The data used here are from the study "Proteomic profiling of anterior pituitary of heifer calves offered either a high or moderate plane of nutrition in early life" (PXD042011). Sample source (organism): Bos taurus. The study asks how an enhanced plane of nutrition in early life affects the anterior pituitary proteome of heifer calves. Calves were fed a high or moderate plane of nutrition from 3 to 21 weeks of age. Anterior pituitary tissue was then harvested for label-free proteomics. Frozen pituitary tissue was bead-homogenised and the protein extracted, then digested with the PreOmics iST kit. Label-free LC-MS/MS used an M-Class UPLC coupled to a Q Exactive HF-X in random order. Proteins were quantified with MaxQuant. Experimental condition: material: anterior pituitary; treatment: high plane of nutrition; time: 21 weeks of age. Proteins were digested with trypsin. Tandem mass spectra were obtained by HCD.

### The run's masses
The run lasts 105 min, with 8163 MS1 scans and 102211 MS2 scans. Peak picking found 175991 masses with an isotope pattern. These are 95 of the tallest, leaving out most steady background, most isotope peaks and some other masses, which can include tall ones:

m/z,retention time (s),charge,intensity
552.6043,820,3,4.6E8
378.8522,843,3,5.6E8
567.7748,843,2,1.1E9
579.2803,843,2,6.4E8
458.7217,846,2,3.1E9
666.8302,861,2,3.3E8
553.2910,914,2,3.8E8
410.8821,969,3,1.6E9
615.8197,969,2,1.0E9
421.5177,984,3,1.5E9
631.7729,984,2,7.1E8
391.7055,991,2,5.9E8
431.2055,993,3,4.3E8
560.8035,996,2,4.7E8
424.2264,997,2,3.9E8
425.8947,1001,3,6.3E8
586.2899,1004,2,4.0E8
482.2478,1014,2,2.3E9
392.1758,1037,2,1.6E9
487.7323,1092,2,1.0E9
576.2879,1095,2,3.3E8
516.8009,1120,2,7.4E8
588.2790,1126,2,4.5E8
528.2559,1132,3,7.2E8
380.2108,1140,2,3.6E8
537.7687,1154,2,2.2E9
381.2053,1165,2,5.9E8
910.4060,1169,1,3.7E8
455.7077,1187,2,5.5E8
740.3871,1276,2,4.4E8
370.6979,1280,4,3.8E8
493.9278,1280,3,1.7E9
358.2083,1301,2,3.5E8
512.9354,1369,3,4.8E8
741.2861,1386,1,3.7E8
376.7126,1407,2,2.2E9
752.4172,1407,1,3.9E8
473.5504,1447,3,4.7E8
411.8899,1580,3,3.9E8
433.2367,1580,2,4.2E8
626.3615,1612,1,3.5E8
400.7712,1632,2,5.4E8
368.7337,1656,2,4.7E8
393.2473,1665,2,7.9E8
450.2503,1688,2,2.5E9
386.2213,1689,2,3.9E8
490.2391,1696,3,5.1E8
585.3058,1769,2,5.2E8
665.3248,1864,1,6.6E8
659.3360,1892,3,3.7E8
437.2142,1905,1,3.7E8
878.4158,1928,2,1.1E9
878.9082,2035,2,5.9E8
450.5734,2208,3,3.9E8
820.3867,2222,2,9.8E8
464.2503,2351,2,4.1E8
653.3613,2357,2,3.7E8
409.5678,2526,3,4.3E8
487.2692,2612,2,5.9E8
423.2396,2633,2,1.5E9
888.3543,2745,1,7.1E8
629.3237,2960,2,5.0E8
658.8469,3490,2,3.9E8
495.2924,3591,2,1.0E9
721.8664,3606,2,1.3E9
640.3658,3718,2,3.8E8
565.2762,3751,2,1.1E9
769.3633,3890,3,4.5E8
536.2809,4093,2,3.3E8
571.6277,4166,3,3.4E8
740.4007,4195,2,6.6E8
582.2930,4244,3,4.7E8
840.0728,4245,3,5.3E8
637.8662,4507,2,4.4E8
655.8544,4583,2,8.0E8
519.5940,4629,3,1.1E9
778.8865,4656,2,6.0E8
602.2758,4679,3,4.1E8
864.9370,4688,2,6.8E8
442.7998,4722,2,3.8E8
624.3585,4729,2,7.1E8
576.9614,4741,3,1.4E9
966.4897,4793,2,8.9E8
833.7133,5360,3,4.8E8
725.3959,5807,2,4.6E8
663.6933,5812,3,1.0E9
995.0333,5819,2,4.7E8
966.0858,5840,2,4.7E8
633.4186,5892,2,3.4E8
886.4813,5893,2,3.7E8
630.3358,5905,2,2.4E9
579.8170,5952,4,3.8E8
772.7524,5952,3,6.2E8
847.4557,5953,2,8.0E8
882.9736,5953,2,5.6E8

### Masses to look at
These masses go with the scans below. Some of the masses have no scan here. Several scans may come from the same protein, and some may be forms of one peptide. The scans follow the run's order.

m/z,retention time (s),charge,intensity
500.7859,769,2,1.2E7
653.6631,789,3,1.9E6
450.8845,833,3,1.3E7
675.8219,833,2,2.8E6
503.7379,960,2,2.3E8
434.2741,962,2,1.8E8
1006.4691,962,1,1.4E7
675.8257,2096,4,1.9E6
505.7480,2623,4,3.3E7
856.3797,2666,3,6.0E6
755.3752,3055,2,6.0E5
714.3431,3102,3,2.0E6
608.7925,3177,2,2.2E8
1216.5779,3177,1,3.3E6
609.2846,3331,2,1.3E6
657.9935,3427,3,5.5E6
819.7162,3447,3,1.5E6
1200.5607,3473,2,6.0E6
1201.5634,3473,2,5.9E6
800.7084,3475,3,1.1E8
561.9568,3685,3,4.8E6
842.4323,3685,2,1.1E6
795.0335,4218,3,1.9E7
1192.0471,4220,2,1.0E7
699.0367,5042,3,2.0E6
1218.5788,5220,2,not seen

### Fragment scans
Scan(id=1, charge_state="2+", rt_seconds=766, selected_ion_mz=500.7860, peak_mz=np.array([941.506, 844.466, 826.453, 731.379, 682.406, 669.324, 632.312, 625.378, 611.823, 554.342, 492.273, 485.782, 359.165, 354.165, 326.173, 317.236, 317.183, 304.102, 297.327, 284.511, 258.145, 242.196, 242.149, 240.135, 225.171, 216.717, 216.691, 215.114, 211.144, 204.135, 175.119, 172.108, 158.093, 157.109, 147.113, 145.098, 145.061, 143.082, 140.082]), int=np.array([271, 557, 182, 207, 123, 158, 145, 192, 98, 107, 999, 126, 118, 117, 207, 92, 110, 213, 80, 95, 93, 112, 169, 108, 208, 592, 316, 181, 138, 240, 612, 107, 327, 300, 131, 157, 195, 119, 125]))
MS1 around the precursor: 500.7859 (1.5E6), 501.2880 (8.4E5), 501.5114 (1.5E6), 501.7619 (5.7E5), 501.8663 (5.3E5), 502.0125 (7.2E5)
ID: RLVNAAGSGR
Conf.: 99%
Source protein: Secretogranin-2 (SCG2, P20616)
Peak identities:
m/z 143.082: int. AA
m/z 145.061: int. GS
m/z 157.109: y1-18
m/z 158.093: y1-17
m/z 175.119: y1
m/z 215.114: y2-17
m/z 242.196: a2
m/z 359.165: y4-17
m/z 492.273: prec-17^2+
m/z 554.342: b5
m/z 625.378: b6
m/z 632.312: y7
m/z 682.406: b7
m/z 731.379: y8
m/z 826.453: b9
m/z 844.466: y9

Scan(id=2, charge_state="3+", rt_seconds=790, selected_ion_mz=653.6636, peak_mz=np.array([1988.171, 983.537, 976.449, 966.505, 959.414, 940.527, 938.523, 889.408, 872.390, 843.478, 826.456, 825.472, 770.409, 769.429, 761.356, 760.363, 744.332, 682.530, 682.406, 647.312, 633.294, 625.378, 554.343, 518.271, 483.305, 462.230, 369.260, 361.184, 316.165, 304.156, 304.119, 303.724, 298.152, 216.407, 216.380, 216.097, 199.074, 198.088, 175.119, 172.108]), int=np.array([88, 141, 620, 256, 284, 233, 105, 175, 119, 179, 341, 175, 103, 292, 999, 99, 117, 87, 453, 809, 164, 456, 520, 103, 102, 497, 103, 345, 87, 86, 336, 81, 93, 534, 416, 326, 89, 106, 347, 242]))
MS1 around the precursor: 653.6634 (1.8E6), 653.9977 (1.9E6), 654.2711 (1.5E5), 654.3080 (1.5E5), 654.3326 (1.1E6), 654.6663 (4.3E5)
ID: RLVNAAGSGRSQNGQTGER selected as M+1
Conf.: 55%
Other candidates: RLVNAAGSGRSQ(deam)NGQTGER [20%]; RLVNAAGSGRSQN(deam)GQTGER [10%]
Source protein: Secretogranin-2 (SCG2, P20616)
Peak identities (best match):
m/z 175.119: y1
m/z 198.088: int. SQ-18
m/z 216.097: int. SQ
m/z 304.156: y2
m/z 361.184: y3
m/z 369.260: b3
m/z 462.230: y4
m/z 483.305: b4
m/z 554.343: b5
m/z 625.378: b6
m/z 647.312: y6
m/z 682.406: b7
m/z 744.332: y7-17
m/z 761.356: y7
m/z 769.429: b8
m/z 826.456: b9
m/z 872.390: y8-17
m/z 889.408: y8
m/z 959.414: y9-17
m/z 976.449: y9

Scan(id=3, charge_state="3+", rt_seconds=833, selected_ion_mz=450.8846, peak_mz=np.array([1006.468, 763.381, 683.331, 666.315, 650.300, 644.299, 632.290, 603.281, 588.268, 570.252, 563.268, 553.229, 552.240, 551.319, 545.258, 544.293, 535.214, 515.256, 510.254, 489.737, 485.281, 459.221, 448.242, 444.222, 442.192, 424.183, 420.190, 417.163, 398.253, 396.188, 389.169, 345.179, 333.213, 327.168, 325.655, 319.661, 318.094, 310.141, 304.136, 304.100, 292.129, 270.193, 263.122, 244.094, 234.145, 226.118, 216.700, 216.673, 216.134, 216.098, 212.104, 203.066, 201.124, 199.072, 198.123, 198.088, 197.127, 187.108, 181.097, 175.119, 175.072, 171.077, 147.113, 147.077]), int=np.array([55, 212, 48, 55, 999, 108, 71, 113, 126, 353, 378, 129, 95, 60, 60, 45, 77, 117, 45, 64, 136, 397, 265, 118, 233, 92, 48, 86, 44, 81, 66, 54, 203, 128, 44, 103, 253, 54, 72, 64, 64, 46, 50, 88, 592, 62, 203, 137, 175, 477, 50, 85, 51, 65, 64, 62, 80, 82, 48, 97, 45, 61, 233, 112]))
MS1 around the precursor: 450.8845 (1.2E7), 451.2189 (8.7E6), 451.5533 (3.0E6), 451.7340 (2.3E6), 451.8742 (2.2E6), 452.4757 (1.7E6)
ID: ESKDQLSDDVSK
Conf.: 99%
Source protein: Secretogranin-2 (SCG2, P20616)
Peak identities:
m/z 147.113: y1
m/z 175.072: int. SD-28
m/z 187.108: int. VS
m/z 199.072: b2-18
m/z 201.124: int. LS
m/z 203.066: int. SD
m/z 216.098: int. DQ-28
m/z 216.134: y2-18
m/z 234.145: y2
m/z 244.094: int. DQ
m/z 318.094: int. SDD
m/z 325.655: y6^2+
m/z 327.168: b3-18
m/z 333.213: y3
m/z 345.179: b3
m/z 417.163: int. SDDV
m/z 442.192: b4-18
m/z 448.242: y4
m/z 459.221: int. SKDQ
m/z 545.258: y5-18
m/z 563.268: y5
m/z 570.252: b5-18
m/z 588.268: b5
m/z 632.290: y6-18
m/z 650.300: y6
m/z 683.331: b6-18
m/z 763.381: y7
m/z 1006.468: y9

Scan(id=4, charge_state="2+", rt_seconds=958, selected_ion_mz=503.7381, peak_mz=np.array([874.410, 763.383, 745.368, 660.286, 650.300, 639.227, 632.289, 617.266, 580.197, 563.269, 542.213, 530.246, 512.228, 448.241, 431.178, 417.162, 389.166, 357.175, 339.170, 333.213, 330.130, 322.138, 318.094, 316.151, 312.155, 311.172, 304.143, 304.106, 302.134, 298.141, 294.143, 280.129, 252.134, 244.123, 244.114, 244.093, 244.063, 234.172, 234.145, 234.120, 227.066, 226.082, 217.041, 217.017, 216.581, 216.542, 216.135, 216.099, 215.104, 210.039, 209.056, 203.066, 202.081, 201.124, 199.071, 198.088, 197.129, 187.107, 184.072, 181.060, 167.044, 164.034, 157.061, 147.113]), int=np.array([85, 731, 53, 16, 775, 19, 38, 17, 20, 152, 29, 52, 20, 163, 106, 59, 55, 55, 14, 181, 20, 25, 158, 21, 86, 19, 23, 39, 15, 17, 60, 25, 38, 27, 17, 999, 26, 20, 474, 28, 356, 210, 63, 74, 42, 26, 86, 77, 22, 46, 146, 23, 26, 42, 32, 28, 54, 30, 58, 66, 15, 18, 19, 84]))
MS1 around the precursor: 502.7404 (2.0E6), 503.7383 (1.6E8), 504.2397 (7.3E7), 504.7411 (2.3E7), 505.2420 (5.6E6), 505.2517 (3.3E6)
Against scan 3, the neutral mass is about 344.17 Da lighter. The peaks in common include scan 3's y1, y2, y3, y4, y5, y6 and y7. Moved by the same mass: that scan's b5 to 244.093 (b2 here).
ID: DQLSDDVSK
Conf.: 99%
Source protein: Secretogranin-2 (SCG2, P20616)
Peak identities:
m/z 147.113: y1
m/z 187.107: int. VS
m/z 201.124: int. LS
m/z 203.066: int. SD
m/z 215.104: int. DV
m/z 216.099: a2
m/z 216.135: y2-18
m/z 226.082: b2-18
m/z 227.066: b2-17
m/z 234.145: y2
m/z 244.093: b2
m/z 298.141: int. LSD-18
m/z 302.134: int. DVS
m/z 316.151: int. LSD
m/z 318.094: int. SDD
m/z 330.130: int. DDV
m/z 333.213: y3
m/z 339.170: b3-18
m/z 357.175: b3
m/z 417.162: int. SDDV
m/z 431.178: int. LSDD
m/z 448.241: y4
m/z 542.213: b5-17
m/z 563.269: y5
m/z 632.289: y6-18
m/z 650.300: y6
m/z 745.368: y7-18
m/z 763.383: y7
m/z 874.410: y8-17

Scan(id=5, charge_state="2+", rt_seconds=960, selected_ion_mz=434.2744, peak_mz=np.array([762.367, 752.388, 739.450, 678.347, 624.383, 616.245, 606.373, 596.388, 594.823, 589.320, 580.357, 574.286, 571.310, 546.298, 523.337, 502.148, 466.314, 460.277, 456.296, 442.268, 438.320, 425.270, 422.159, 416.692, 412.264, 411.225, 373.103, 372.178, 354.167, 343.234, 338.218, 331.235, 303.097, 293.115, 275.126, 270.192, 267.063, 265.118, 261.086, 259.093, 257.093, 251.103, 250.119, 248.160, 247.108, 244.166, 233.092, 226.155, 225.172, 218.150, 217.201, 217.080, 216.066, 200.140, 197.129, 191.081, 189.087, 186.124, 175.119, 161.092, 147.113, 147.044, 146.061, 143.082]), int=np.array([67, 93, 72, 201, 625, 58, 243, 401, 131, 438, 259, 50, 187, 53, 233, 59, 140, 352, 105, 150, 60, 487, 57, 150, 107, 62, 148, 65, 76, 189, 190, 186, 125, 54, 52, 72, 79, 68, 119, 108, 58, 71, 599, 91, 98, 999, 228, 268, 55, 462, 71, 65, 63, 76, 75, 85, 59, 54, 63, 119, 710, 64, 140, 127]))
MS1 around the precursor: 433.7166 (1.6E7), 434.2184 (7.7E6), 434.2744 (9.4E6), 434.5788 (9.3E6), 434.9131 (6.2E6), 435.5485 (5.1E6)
ID: RLPVGTPK
Conf.: 98%
Source protein: Secretogranin-2 (SCG2, P20616)
Peak identities:
m/z 147.113: y1
m/z 226.155: y2-18
m/z 244.166: y2
m/z 270.192: b2
m/z 425.270: prec-18^2+
m/z 438.320: a4
m/z 466.314: b4
m/z 523.337: b5
m/z 596.388: a6
m/z 606.373: b6-18
m/z 624.383: b6

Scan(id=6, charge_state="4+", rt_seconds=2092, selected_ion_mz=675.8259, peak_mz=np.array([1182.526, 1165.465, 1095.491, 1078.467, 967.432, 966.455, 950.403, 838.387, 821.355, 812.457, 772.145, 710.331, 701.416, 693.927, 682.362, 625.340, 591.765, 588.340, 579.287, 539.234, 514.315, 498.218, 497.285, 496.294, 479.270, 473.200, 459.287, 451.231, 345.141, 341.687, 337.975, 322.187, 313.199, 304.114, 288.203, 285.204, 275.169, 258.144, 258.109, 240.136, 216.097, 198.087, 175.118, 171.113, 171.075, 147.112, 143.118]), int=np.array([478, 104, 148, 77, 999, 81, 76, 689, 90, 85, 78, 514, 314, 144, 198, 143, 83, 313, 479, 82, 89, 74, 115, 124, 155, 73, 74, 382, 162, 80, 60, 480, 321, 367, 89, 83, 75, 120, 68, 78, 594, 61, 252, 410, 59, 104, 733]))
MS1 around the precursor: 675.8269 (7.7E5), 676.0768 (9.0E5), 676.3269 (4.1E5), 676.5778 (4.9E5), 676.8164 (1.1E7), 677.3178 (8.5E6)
ID: (cam)-RVPSQGSTEDDRQDENQIEQALK
Conf.: 40%
Source protein: Secretogranin-2 (SCG2, P20616), if the peptide is right
Peak identities:
m/z 147.112: y1
m/z 240.136: b4-18^2+
m/z 285.204: a2
m/z 313.199: b2
m/z 341.687: b6^2+
m/z 459.287: y4
m/z 479.270: b4-18
m/z 497.285: b4
m/z 588.340: y5
m/z 625.340: b5
m/z 682.362: b6
m/z 701.416: y6
m/z 812.457: y7-17
m/z 966.455: y16^2+

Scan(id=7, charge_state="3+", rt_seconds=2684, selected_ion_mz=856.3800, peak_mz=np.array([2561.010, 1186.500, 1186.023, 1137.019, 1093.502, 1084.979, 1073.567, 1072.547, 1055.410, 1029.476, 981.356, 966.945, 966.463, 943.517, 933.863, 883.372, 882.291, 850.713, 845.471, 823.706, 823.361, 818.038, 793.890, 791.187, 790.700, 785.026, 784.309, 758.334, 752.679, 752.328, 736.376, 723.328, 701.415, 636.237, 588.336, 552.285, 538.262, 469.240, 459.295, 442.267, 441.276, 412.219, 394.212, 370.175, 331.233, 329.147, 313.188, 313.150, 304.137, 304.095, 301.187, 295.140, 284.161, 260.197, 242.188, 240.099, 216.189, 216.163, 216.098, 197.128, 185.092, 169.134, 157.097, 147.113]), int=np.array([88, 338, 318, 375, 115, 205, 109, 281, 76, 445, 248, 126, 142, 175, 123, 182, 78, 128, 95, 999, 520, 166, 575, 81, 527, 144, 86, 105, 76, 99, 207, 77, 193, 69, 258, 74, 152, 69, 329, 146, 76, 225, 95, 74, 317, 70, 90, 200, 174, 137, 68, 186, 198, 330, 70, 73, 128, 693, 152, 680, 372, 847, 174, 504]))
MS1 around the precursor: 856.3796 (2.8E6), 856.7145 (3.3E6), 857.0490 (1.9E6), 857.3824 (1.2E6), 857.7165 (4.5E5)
ID: VPSQGS(ph)TEDDRQDENQIEQALK
Conf.: 90%
Other candidates: VPSQGST(ph)EDDRQDENQIEQALK [5%]
Source protein: Secretogranin-2 (SCG2, P20616)
Peak identities (best match):
m/z 147.113: y1
m/z 157.097: int. PS-28
m/z 169.134: a2
m/z 185.092: int. PS
m/z 197.128: b2
m/z 216.098: int. SQ
m/z 242.188: y2-18
m/z 260.197: y2
m/z 284.161: b3
m/z 295.140: int. PSQ-18
m/z 313.150: int. PSQ
m/z 313.188: int. QAL
m/z 329.147: int. EQA
m/z 331.233: y3
m/z 394.212: b4-18
m/z 412.219: b4
m/z 442.267: y4-17
m/z 459.295: y4
m/z 469.240: b5
m/z 538.262: b6-98
m/z 588.336: y5
m/z 636.237: b6
m/z 701.415: y6
m/z 736.376: y12^2+
m/z 793.890: y13^2+
m/z 823.361: y21^3+
m/z 850.713: prec-17^3+
m/z 883.372: b9-98
m/z 933.863: b16^2+
m/z 943.517: y8
m/z 966.463: y16^2+
m/z 981.356: b9
m/z 1029.476: y18-98^2+
m/z 1072.547: y9
m/z 1093.502: y19-98^2+
m/z 1137.019: y20-98^2+
m/z 1186.023: y20^2+

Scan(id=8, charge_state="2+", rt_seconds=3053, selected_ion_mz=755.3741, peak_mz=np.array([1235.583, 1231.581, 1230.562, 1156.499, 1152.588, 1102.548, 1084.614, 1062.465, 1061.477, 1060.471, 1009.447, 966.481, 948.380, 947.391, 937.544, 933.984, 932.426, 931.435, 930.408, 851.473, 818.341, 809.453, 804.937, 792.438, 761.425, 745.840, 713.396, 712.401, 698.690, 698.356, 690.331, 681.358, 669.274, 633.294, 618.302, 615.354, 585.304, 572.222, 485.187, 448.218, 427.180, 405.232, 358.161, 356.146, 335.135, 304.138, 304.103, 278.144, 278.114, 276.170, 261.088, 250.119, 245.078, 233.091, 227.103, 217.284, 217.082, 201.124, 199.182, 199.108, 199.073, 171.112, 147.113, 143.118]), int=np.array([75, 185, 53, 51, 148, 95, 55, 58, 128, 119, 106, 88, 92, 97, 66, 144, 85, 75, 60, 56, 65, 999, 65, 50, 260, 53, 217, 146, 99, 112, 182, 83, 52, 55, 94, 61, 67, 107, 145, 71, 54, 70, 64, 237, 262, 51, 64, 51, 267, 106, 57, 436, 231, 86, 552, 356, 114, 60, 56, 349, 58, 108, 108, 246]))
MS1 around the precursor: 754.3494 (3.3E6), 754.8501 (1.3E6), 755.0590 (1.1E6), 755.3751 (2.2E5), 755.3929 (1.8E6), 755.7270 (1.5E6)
ID: DEISVDSLDFNKK
Conf.: 60%
Source protein: Serine/threonine-protein phosphatase 2A 55 kDa regulatory subunit B (PPP2R2A, F1MG56), if the peptide is right
Peak identities:
m/z 147.113: y1
m/z 217.082: a2
m/z 245.078: b2
m/z 358.161: b3
m/z 427.180: b4-18
m/z 851.473: y7
m/z 966.481: y8
m/z 1152.588: y10
Further peaks fit a co-eluting peptide: AVPEEESPPTAAFKPPPSLGNK, charge 3, m/z 755.06; its peaks: b2 171.112, y7 712.401, y8 809.453, y9 937.544, y10 1084.614

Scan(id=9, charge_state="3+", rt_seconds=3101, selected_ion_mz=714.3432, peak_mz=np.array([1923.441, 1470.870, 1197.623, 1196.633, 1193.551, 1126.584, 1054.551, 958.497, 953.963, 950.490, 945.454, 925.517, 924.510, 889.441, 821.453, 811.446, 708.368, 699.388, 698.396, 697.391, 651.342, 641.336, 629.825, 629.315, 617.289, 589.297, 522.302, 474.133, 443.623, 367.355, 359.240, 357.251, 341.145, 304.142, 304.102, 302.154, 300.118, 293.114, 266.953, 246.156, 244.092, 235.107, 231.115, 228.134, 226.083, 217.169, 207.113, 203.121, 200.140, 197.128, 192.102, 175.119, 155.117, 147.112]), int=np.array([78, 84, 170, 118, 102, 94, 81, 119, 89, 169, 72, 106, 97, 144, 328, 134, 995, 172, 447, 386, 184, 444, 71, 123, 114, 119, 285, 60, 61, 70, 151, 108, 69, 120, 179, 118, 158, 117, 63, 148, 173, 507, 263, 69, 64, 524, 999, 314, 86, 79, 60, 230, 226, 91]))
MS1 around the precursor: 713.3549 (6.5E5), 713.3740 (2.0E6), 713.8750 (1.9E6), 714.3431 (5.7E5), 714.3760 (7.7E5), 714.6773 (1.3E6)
ID: AYENLNDKDQELGEYLAR
Conf.: 99%
Source protein: Secretogranin-2 (SCG2, P20616)
Peak identities:
m/z 175.119: y1
m/z 200.140: int. NL-28
m/z 207.113: a2
m/z 226.083: int. EN-18
m/z 228.134: int. NL
m/z 235.107: b2
m/z 244.092: int. EN
m/z 246.156: y2
m/z 293.114: int. YE
m/z 359.240: y3
m/z 522.302: y4
m/z 651.342: y5
m/z 708.368: y6
m/z 821.453: y7
m/z 889.441: y15^2+
m/z 945.454: y16-17^2+
m/z 950.490: y8
m/z 953.963: y16^2+

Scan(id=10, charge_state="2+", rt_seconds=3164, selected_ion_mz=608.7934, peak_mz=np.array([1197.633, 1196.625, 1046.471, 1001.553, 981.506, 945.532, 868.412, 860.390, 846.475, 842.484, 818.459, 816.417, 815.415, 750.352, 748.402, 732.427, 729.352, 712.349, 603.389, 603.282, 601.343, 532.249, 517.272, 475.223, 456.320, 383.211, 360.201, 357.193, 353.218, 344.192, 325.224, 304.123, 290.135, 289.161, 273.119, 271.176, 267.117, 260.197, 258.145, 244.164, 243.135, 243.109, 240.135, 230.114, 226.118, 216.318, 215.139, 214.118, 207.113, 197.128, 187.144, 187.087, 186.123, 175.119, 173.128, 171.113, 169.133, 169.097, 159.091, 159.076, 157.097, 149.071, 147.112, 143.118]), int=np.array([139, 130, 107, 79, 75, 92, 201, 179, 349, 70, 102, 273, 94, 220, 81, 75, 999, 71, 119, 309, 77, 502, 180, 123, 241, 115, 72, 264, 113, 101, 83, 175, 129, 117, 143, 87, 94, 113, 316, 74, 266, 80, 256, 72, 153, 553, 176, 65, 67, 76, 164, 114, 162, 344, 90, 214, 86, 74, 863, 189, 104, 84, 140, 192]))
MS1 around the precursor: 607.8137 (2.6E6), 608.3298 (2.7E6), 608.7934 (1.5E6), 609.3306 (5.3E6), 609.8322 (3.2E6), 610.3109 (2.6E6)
ID: AVWMPDVENR
Conf.: 99%
Source protein: Secretogranin-2 (SCG2, P20616)
Peak identities:
m/z 143.118: a2
m/z 159.091: imm(W)
m/z 171.113: b2
m/z 175.119: y1
m/z 289.161: y2
m/z 357.193: b3
m/z 517.272: y4
m/z 729.352: y6
m/z 860.390: y7
m/z 1046.471: y8
Further peaks fit a co-eluting peptide: SANVNEFPVLK, charge 2, m/z 609.33; its peaks: y1 147.112, b2 159.076, y2 260.197, b3 273.119, y4 456.320, y5 603.389, y6 732.427, y7 846.475

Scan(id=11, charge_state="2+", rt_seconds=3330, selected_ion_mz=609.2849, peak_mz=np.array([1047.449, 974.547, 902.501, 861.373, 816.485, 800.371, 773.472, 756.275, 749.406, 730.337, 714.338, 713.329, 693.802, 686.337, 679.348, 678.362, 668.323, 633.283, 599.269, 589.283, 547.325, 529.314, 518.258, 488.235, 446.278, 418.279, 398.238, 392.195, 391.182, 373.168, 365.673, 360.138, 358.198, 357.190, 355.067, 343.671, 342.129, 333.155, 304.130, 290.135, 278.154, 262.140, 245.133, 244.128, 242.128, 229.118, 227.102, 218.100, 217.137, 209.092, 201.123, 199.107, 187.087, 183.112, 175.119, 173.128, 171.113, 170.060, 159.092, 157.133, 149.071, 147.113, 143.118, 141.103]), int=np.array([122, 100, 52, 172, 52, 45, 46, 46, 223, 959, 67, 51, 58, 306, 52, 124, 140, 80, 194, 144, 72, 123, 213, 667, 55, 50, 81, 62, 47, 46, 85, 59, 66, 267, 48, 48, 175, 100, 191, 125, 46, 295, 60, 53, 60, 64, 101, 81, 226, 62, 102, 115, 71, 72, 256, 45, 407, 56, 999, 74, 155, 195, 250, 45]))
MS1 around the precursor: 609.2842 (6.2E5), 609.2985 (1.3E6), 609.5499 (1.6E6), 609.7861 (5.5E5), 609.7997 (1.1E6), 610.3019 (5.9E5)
Relative to scan 10, this peptide measures about 0.98 Da heavier. Shared peaks include that scan's b2, b3 and y1. Moved by the same mass: that scan's y4 to 518.258, y6 to 730.337, y7 to 861.373, y8 to 1047.449.
ID: AVWMPDVEN(deam)R
Conf.: 95%
Source protein: Secretogranin-2 (SCG2, P20616)
Peak identities:
m/z 143.118: a2
m/z 159.092: imm(W)
m/z 171.113: b2
m/z 175.119: y1
m/z 201.123: int. VE-28
m/z 229.118: int. VE
m/z 357.190: b3
m/z 365.673: y6^2+
m/z 488.235: b4
m/z 518.258: y4
m/z 633.283: y5
m/z 730.337: y6
m/z 861.373: y7
m/z 1047.449: y8

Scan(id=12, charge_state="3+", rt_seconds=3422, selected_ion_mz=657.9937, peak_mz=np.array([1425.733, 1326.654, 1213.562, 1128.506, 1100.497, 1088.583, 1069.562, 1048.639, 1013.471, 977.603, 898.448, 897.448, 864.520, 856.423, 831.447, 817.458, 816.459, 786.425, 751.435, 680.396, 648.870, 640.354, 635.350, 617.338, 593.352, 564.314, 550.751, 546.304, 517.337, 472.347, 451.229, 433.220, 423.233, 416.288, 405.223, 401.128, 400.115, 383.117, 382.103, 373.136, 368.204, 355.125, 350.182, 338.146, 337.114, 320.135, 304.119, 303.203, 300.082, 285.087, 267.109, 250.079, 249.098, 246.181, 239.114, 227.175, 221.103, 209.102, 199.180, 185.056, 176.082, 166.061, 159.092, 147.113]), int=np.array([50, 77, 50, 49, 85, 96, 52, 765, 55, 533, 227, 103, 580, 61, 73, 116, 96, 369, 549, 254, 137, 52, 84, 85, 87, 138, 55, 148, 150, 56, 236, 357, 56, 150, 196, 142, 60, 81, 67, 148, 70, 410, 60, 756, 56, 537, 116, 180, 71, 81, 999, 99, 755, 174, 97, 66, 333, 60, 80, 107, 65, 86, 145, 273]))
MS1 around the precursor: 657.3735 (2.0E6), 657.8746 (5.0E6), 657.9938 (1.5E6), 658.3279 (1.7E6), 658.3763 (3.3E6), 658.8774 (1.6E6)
ID: SD(-h2o)DTPNRPYLDEDLLVK
Conf.: 20%
Other candidates: S(-h2o)DDTPNRPYLDEDLLVK [15%]; SDD(-h2o)TPNRPYLDEDLLVK [5%]
Source protein: Secretogranin-2 (SCG2, P20616), if the peptide is right
Peak identities (best match):
m/z 147.113: y1
m/z 185.056: b2
m/z 246.181: y2
m/z 300.082: b3
m/z 373.136: a4
m/z 383.117: b4-18
m/z 401.128: b4
m/z 472.347: y4
m/z 786.425: y13^2+
m/z 831.447: y7

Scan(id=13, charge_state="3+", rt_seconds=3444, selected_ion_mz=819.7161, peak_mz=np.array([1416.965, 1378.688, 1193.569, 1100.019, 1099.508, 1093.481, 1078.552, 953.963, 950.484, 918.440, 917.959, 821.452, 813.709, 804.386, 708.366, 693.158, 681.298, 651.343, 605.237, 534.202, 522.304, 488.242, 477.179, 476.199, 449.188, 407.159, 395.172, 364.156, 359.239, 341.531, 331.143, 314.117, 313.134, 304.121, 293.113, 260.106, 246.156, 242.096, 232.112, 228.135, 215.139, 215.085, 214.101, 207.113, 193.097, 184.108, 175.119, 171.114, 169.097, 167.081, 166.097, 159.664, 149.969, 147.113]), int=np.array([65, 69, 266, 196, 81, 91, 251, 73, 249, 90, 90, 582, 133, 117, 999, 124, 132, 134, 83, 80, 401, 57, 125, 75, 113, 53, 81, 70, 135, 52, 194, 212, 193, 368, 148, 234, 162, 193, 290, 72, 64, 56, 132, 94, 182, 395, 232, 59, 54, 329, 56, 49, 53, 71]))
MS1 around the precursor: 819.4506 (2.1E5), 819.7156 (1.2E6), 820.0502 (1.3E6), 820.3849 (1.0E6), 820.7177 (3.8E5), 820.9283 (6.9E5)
Relative to scan 9, this peptide measures about 316.12 Da heavier. Recurring here: that scan's y1, y2, y3, y4, y5, y6, y7 and y8.
ID: QMAYENLNDK(cam)DQELGEYLAR
Conf.: 80%
Other candidates: QMAYENLND(cam)KDQELGEYLAR [5%]
Source protein: Secretogranin-2 (SCG2, P20616)
Peak identities (best match):
m/z 171.114: int. LG
m/z 175.119: y1
m/z 228.135: int. NL
m/z 232.112: a2
m/z 242.096: b2-18
m/z 246.156: y2
m/z 260.106: b2
m/z 293.113: int. YE
m/z 313.134: b3-18
m/z 314.117: b3-17
m/z 331.143: b3
m/z 359.239: y3
m/z 407.159: int. YEN
m/z 476.199: b4-18
m/z 477.179: b4-17
m/z 522.304: y4
m/z 605.237: b5-18
m/z 651.343: y5
m/z 681.298: b11-18^2+
m/z 708.366: y6
m/z 804.386: y13^2+
m/z 813.709: prec-18^3+
m/z 821.452: y7
m/z 917.959: y15^2+
m/z 950.484: y8
m/z 1078.552: y9
m/z 1099.508: y18^2+
m/z 1100.019: y18^2+ isotope
m/z 1193.569: y10
m/z 1378.688: y11

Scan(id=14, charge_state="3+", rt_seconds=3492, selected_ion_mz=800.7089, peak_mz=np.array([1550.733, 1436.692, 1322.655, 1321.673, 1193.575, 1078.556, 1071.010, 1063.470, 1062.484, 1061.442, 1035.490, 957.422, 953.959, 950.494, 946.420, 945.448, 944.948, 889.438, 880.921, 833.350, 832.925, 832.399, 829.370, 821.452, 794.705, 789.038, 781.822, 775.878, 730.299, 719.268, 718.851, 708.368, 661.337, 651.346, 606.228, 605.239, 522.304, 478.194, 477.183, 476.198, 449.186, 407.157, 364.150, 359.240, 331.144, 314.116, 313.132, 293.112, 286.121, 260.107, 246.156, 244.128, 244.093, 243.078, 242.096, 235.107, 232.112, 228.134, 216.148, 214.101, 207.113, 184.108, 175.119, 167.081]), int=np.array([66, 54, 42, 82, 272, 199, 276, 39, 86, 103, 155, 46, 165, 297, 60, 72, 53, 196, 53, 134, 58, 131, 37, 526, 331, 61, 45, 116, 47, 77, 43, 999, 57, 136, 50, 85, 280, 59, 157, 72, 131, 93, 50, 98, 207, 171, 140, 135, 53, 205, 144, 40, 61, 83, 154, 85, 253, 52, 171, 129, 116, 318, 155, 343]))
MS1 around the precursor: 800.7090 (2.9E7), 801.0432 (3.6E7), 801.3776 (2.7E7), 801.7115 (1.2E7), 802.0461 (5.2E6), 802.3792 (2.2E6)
Against scan 9, this peptide measures about 259.10 Da heavier. Shared peaks include that scan's y3, y4, y5, y6, y7, y8, y15^2+ and y16^2+.
ID: QMAYENLNDKDQELGEYLAR
Conf.: 99%
Source protein: Secretogranin-2 (SCG2, P20616)
Peak identities:
m/z 175.119: y1
m/z 207.113: int. AY-28
m/z 228.134: int. NL
m/z 232.112: a2
m/z 235.107: int. AY
m/z 242.096: b2-18
m/z 243.078: b2-17
m/z 244.093: int. EN
m/z 244.128: int. DK
m/z 246.156: y2
m/z 260.107: b2
m/z 293.112: int. YE
m/z 313.132: b3-18
m/z 314.116: b3-17
m/z 331.144: b3
m/z 359.240: y3
m/z 364.150: int. AYE
m/z 407.157: int. YEN
m/z 476.198: b4-18
m/z 477.183: b4-17
m/z 478.194: int. AYEN
m/z 522.304: y4
m/z 605.239: b5-18
m/z 606.228: b5-17
m/z 651.346: y5
m/z 661.337: y11^2+
m/z 708.368: y6
m/z 718.851: y12^2+
m/z 775.878: y13^2+
m/z 781.822: b13-17^2+
m/z 794.705: prec-18^3+
m/z 821.452: y7
m/z 833.350: b7-17
m/z 880.921: y15-17^2+
m/z 889.438: y15^2+
m/z 944.948: y16-18^2+
m/z 945.448: y16-17^2+
m/z 950.494: y8
m/z 953.959: y16^2+
m/z 1035.490: y17^2+
m/z 1061.442: b9-18
m/z 1071.010: y18^2+
m/z 1078.556: y9
m/z 1193.575: y10
m/z 1321.673: y11
m/z 1436.692: y12
m/z 1550.733: y13

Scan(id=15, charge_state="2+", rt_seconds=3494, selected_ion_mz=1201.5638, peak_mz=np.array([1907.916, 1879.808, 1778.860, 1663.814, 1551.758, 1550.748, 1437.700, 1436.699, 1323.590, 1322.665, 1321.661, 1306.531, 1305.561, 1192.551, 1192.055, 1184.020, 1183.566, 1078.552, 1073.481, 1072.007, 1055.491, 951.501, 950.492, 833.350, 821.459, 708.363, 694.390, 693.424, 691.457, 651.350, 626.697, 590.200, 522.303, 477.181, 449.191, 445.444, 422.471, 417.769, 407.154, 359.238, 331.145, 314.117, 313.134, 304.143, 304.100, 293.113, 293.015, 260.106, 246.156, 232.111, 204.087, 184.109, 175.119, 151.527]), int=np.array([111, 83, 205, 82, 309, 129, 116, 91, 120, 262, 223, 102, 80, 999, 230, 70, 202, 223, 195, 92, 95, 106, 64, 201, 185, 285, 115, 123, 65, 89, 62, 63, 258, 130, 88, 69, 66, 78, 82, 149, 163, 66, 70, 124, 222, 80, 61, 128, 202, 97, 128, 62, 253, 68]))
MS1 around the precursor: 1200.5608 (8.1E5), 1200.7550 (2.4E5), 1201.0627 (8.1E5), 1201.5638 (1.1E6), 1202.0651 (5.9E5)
ID: QMAYENLNDKDQELGEYLAR selected as M+2
Conf.: 95%
Source protein: Secretogranin-2 (SCG2, P20616)
Peak identities:
m/z 175.119: y1
m/z 232.111: a2
m/z 246.156: y2
m/z 260.106: b2
m/z 293.113: int. YE
m/z 313.134: b3-18
m/z 314.117: b3-17
m/z 331.145: b3
m/z 359.238: y3
m/z 407.154: int. YEN
m/z 477.181: b4-17
m/z 522.303: y4
m/z 651.350: y5
m/z 708.363: y6
m/z 821.459: y7
m/z 833.350: b7-17
m/z 950.492: y8
m/z 951.501: y8 isotope
m/z 1078.552: y9
m/z 1192.055: prec-17^2+
m/z 1192.551: prec-17^2+ isotope
m/z 1305.561: b11-17
m/z 1321.661: y11
m/z 1322.665: y11 isotope
m/z 1436.699: y12
m/z 1437.700: y12 isotope
m/z 1550.748: y13
m/z 1551.758: y13 isotope
m/z 1663.814: y14

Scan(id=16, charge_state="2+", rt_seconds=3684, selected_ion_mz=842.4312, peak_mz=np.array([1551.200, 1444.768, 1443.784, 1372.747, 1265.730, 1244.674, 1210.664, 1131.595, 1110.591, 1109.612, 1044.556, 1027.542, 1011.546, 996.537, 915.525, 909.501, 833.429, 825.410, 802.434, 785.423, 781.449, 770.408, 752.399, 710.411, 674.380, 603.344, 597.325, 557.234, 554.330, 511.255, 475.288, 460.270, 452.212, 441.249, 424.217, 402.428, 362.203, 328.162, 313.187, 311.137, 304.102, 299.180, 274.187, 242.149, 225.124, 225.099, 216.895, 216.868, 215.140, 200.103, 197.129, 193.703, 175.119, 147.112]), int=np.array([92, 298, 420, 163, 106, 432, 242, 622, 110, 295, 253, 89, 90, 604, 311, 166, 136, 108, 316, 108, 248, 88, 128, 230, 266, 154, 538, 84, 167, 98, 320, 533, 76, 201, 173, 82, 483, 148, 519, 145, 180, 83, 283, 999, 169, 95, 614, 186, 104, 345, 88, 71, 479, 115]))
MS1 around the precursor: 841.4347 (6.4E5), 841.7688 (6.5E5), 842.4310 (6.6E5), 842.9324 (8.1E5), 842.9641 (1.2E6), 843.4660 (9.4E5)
ID: AGGSSNTLSQALHWVR
Conf.: 99%
Source protein: Lipase maturation factor 2 (LMF2, A1L504)
Peak identities:
m/z 175.119: y1
m/z 274.187: y2
m/z 460.270: y3
m/z 557.234: b7-18
m/z 597.325: y4
m/z 710.411: y5
m/z 781.449: y6
m/z 833.429: prec-18^2+
m/z 909.501: y7
m/z 996.537: y8
m/z 1109.612: y9
m/z 1210.664: y10
Further peaks fit a co-eluting peptide: LQAQLSELQAQLSQK, charge 2, m/z 842.97; its peaks: y1 147.112, b2 242.149, b3 313.187, y3 362.203, b4 441.249, y4 475.288, b5 554.330, y5 603.344, y6 674.380, b7 770.408, y8 915.525, b9 1011.546, y10 1131.595, y12 1372.747, y13 1443.784

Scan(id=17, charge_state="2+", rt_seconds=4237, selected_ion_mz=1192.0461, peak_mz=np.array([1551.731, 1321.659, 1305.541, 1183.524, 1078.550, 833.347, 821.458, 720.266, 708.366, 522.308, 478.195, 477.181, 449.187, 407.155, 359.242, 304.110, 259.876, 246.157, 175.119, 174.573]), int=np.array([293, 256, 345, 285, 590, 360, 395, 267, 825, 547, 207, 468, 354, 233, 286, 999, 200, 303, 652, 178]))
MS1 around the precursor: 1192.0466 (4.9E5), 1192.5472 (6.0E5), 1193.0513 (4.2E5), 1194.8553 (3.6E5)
Compared with scan 14, this peptide measures about 17.03 Da lighter. The peaks in common include scan 14's y1, y2, y3, y4, y6, y7, y9 and y11.
ID: (pyro)-QMAYENLNDKDQELGEYLAR
Conf.: 99%
Source protein: Secretogranin-2 (SCG2, P20616)
Peak identities:
m/z 175.119: y1
m/z 246.157: y2
m/z 359.242: y3
m/z 407.155: int. YEN
m/z 449.187: a4
m/z 477.181: b4
m/z 478.195: int. AYEN
m/z 522.308: y4
m/z 708.366: y6
m/z 720.266: b6
m/z 821.458: y7
m/z 833.347: b7
m/z 1078.550: y9
m/z 1183.524: prec-17^2+
m/z 1305.541: b11
m/z 1321.659: y11

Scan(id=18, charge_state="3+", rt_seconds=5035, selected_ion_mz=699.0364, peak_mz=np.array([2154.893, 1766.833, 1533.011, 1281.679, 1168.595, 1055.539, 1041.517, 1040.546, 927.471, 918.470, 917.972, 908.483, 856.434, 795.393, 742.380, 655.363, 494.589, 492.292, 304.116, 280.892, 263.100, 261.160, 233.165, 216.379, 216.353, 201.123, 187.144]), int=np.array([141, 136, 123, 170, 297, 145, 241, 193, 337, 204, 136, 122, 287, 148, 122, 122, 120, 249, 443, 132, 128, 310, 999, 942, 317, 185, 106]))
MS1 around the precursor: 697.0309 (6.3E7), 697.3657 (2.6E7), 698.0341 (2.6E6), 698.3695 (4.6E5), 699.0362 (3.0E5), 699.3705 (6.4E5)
ID: LFSTVEHLQLANSYGLFR
Conf.: 99%
Source protein: Lipase maturation factor 2 (LMF2, A1L504)
Peak identities:
m/z 201.123: int. TV
m/z 233.165: a2
m/z 261.160: b2
m/z 492.292: y4
m/z 655.363: y5
m/z 742.380: y6
m/z 856.434: y7
m/z 917.972: y16^2+
m/z 918.470: y16^2+ isotope
m/z 927.471: y8
m/z 1040.546: y9
m/z 1055.539: b9
m/z 1168.595: y10
m/z 1281.679: y11

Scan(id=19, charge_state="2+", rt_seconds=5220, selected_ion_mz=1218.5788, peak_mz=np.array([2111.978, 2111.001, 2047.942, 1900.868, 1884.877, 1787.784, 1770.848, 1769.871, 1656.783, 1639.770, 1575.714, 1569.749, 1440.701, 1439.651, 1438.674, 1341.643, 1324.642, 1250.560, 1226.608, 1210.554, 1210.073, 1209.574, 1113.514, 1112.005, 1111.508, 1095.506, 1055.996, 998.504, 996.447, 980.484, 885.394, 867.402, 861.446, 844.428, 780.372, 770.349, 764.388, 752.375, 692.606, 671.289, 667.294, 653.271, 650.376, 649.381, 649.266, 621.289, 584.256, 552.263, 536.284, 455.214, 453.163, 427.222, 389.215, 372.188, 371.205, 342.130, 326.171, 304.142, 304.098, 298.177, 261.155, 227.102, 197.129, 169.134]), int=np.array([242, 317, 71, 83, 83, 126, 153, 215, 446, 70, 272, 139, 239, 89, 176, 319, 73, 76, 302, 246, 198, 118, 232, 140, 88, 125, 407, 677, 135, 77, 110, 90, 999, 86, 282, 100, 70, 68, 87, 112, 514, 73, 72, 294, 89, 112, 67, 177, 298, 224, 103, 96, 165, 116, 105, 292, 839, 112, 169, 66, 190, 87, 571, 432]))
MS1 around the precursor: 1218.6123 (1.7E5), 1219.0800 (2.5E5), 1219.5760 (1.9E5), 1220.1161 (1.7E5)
ID: PVEPEDISEVDLDHPDLFQNK
Conf.: 99%
Source protein: Secretogranin-2 (SCG2, P20616)
Peak identities:
m/z 169.134: a2
m/z 197.129: b2
m/z 227.102: int. EP
m/z 261.155: y2
m/z 298.177: a3
m/z 326.171: b3
m/z 342.130: int. PED
m/z 371.205: y3-18
m/z 372.188: y3-17
m/z 389.215: y3
m/z 455.214: int. VEPE
m/z 536.284: y4
m/z 552.263: b5
m/z 667.294: b6
m/z 671.289: int. PEDISE
m/z 752.375: a7
m/z 764.388: y6
m/z 780.372: b7
m/z 844.428: y7-17
m/z 861.446: y7
m/z 867.402: b8
m/z 885.394: b16-18^2+
m/z 980.484: y8-18
m/z 996.447: b9
m/z 998.504: y8
m/z 1055.996: y18^2+
m/z 1095.506: b10
m/z 1111.508: y19-18^2+
m/z 1112.005: y19-17^2+
m/z 1113.514: y9
m/z 1209.574: prec-18^2+
m/z 1210.073: prec-17^2+
m/z 1210.554: b11
m/z 1226.608: y10
m/z 1324.642: y11-17
m/z 1341.643: y11
m/z 1438.674: b13
m/z 1440.701: y12
m/z 1569.749: y13
m/z 1575.714: b14
m/z 1639.770: y14-17
m/z 1656.783: y14
m/z 1769.871: y15
m/z 1787.784: b16
m/z 1884.877: y16
m/z 1900.868: b17
m/z 2047.942: b18
m/z 2111.001: y18

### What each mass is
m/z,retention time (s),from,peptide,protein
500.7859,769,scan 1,RLVNAAGSGR,SCG2
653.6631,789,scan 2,RLVNAAGSGRSQNGQTGER selected as M+1 (uncertain),SCG2
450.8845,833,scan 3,ESKDQLSDDVSK,SCG2
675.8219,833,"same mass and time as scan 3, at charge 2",ESKDQLSDDVSK,SCG2
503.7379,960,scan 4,DQLSDDVSK,SCG2
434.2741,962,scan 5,RLPVGTPK,SCG2
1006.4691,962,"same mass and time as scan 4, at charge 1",DQLSDDVSK,SCG2
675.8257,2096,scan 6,(cam)-RVPSQGSTEDDRQDENQIEQALK (only a guess),"SCG2, if the peptide is right"
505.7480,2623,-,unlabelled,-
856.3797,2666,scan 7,VPSQGS(ph)TEDDRQDENQIEQALK (site uncertain),SCG2
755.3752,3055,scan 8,DEISVDSLDFNKK (uncertain),"PPP2R2A, if the peptide is right"
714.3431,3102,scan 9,AYENLNDKDQELGEYLAR,SCG2
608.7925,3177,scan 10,AVWMPDVENR,SCG2
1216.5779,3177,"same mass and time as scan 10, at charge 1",AVWMPDVENR,SCG2
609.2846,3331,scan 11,AVWMPDVEN(deam)R,SCG2
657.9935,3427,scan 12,SD(-h2o)DTPNRPYLDEDLLVK (only a guess),"SCG2, if the peptide is right"
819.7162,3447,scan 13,QMAYENLNDK(cam)DQELGEYLAR (site uncertain),SCG2
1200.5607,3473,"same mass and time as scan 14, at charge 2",QMAYENLNDKDQELGEYLAR,SCG2
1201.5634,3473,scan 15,QMAYENLNDKDQELGEYLAR selected as M+2,SCG2
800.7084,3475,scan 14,QMAYENLNDKDQELGEYLAR,SCG2
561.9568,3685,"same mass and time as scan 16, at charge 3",AGGSSNTLSQALHWVR,LMF2
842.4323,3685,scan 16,AGGSSNTLSQALHWVR,LMF2
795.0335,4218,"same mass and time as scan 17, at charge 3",(pyro)-QMAYENLNDKDQELGEYLAR,SCG2
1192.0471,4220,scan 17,(pyro)-QMAYENLNDKDQELGEYLAR,SCG2
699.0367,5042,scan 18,LFSTVEHLQLANSYGLFR,LMF2
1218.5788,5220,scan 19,PVEPEDISEVDLDHPDLFQNK,SCG2

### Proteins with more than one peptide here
- Scans 1, 2, 3, 4, 5, 7, 9, 10, 11, 13, 14, 15, 17 and 19: 10 peptides of Secretogranin-2 (SCG2, P20616). These scans cover residues 297-308, 315-333, 384-404, 477-506, 523-544 and 564-571 of its 613 residues. Scans 6 and 12 may belong here too.
- Scans 16 and 18: 2 peptides of Lipase maturation factor 2 (LMF2, A1L504). These scans cover residues 439-456 and 612-627 of its 703 residues.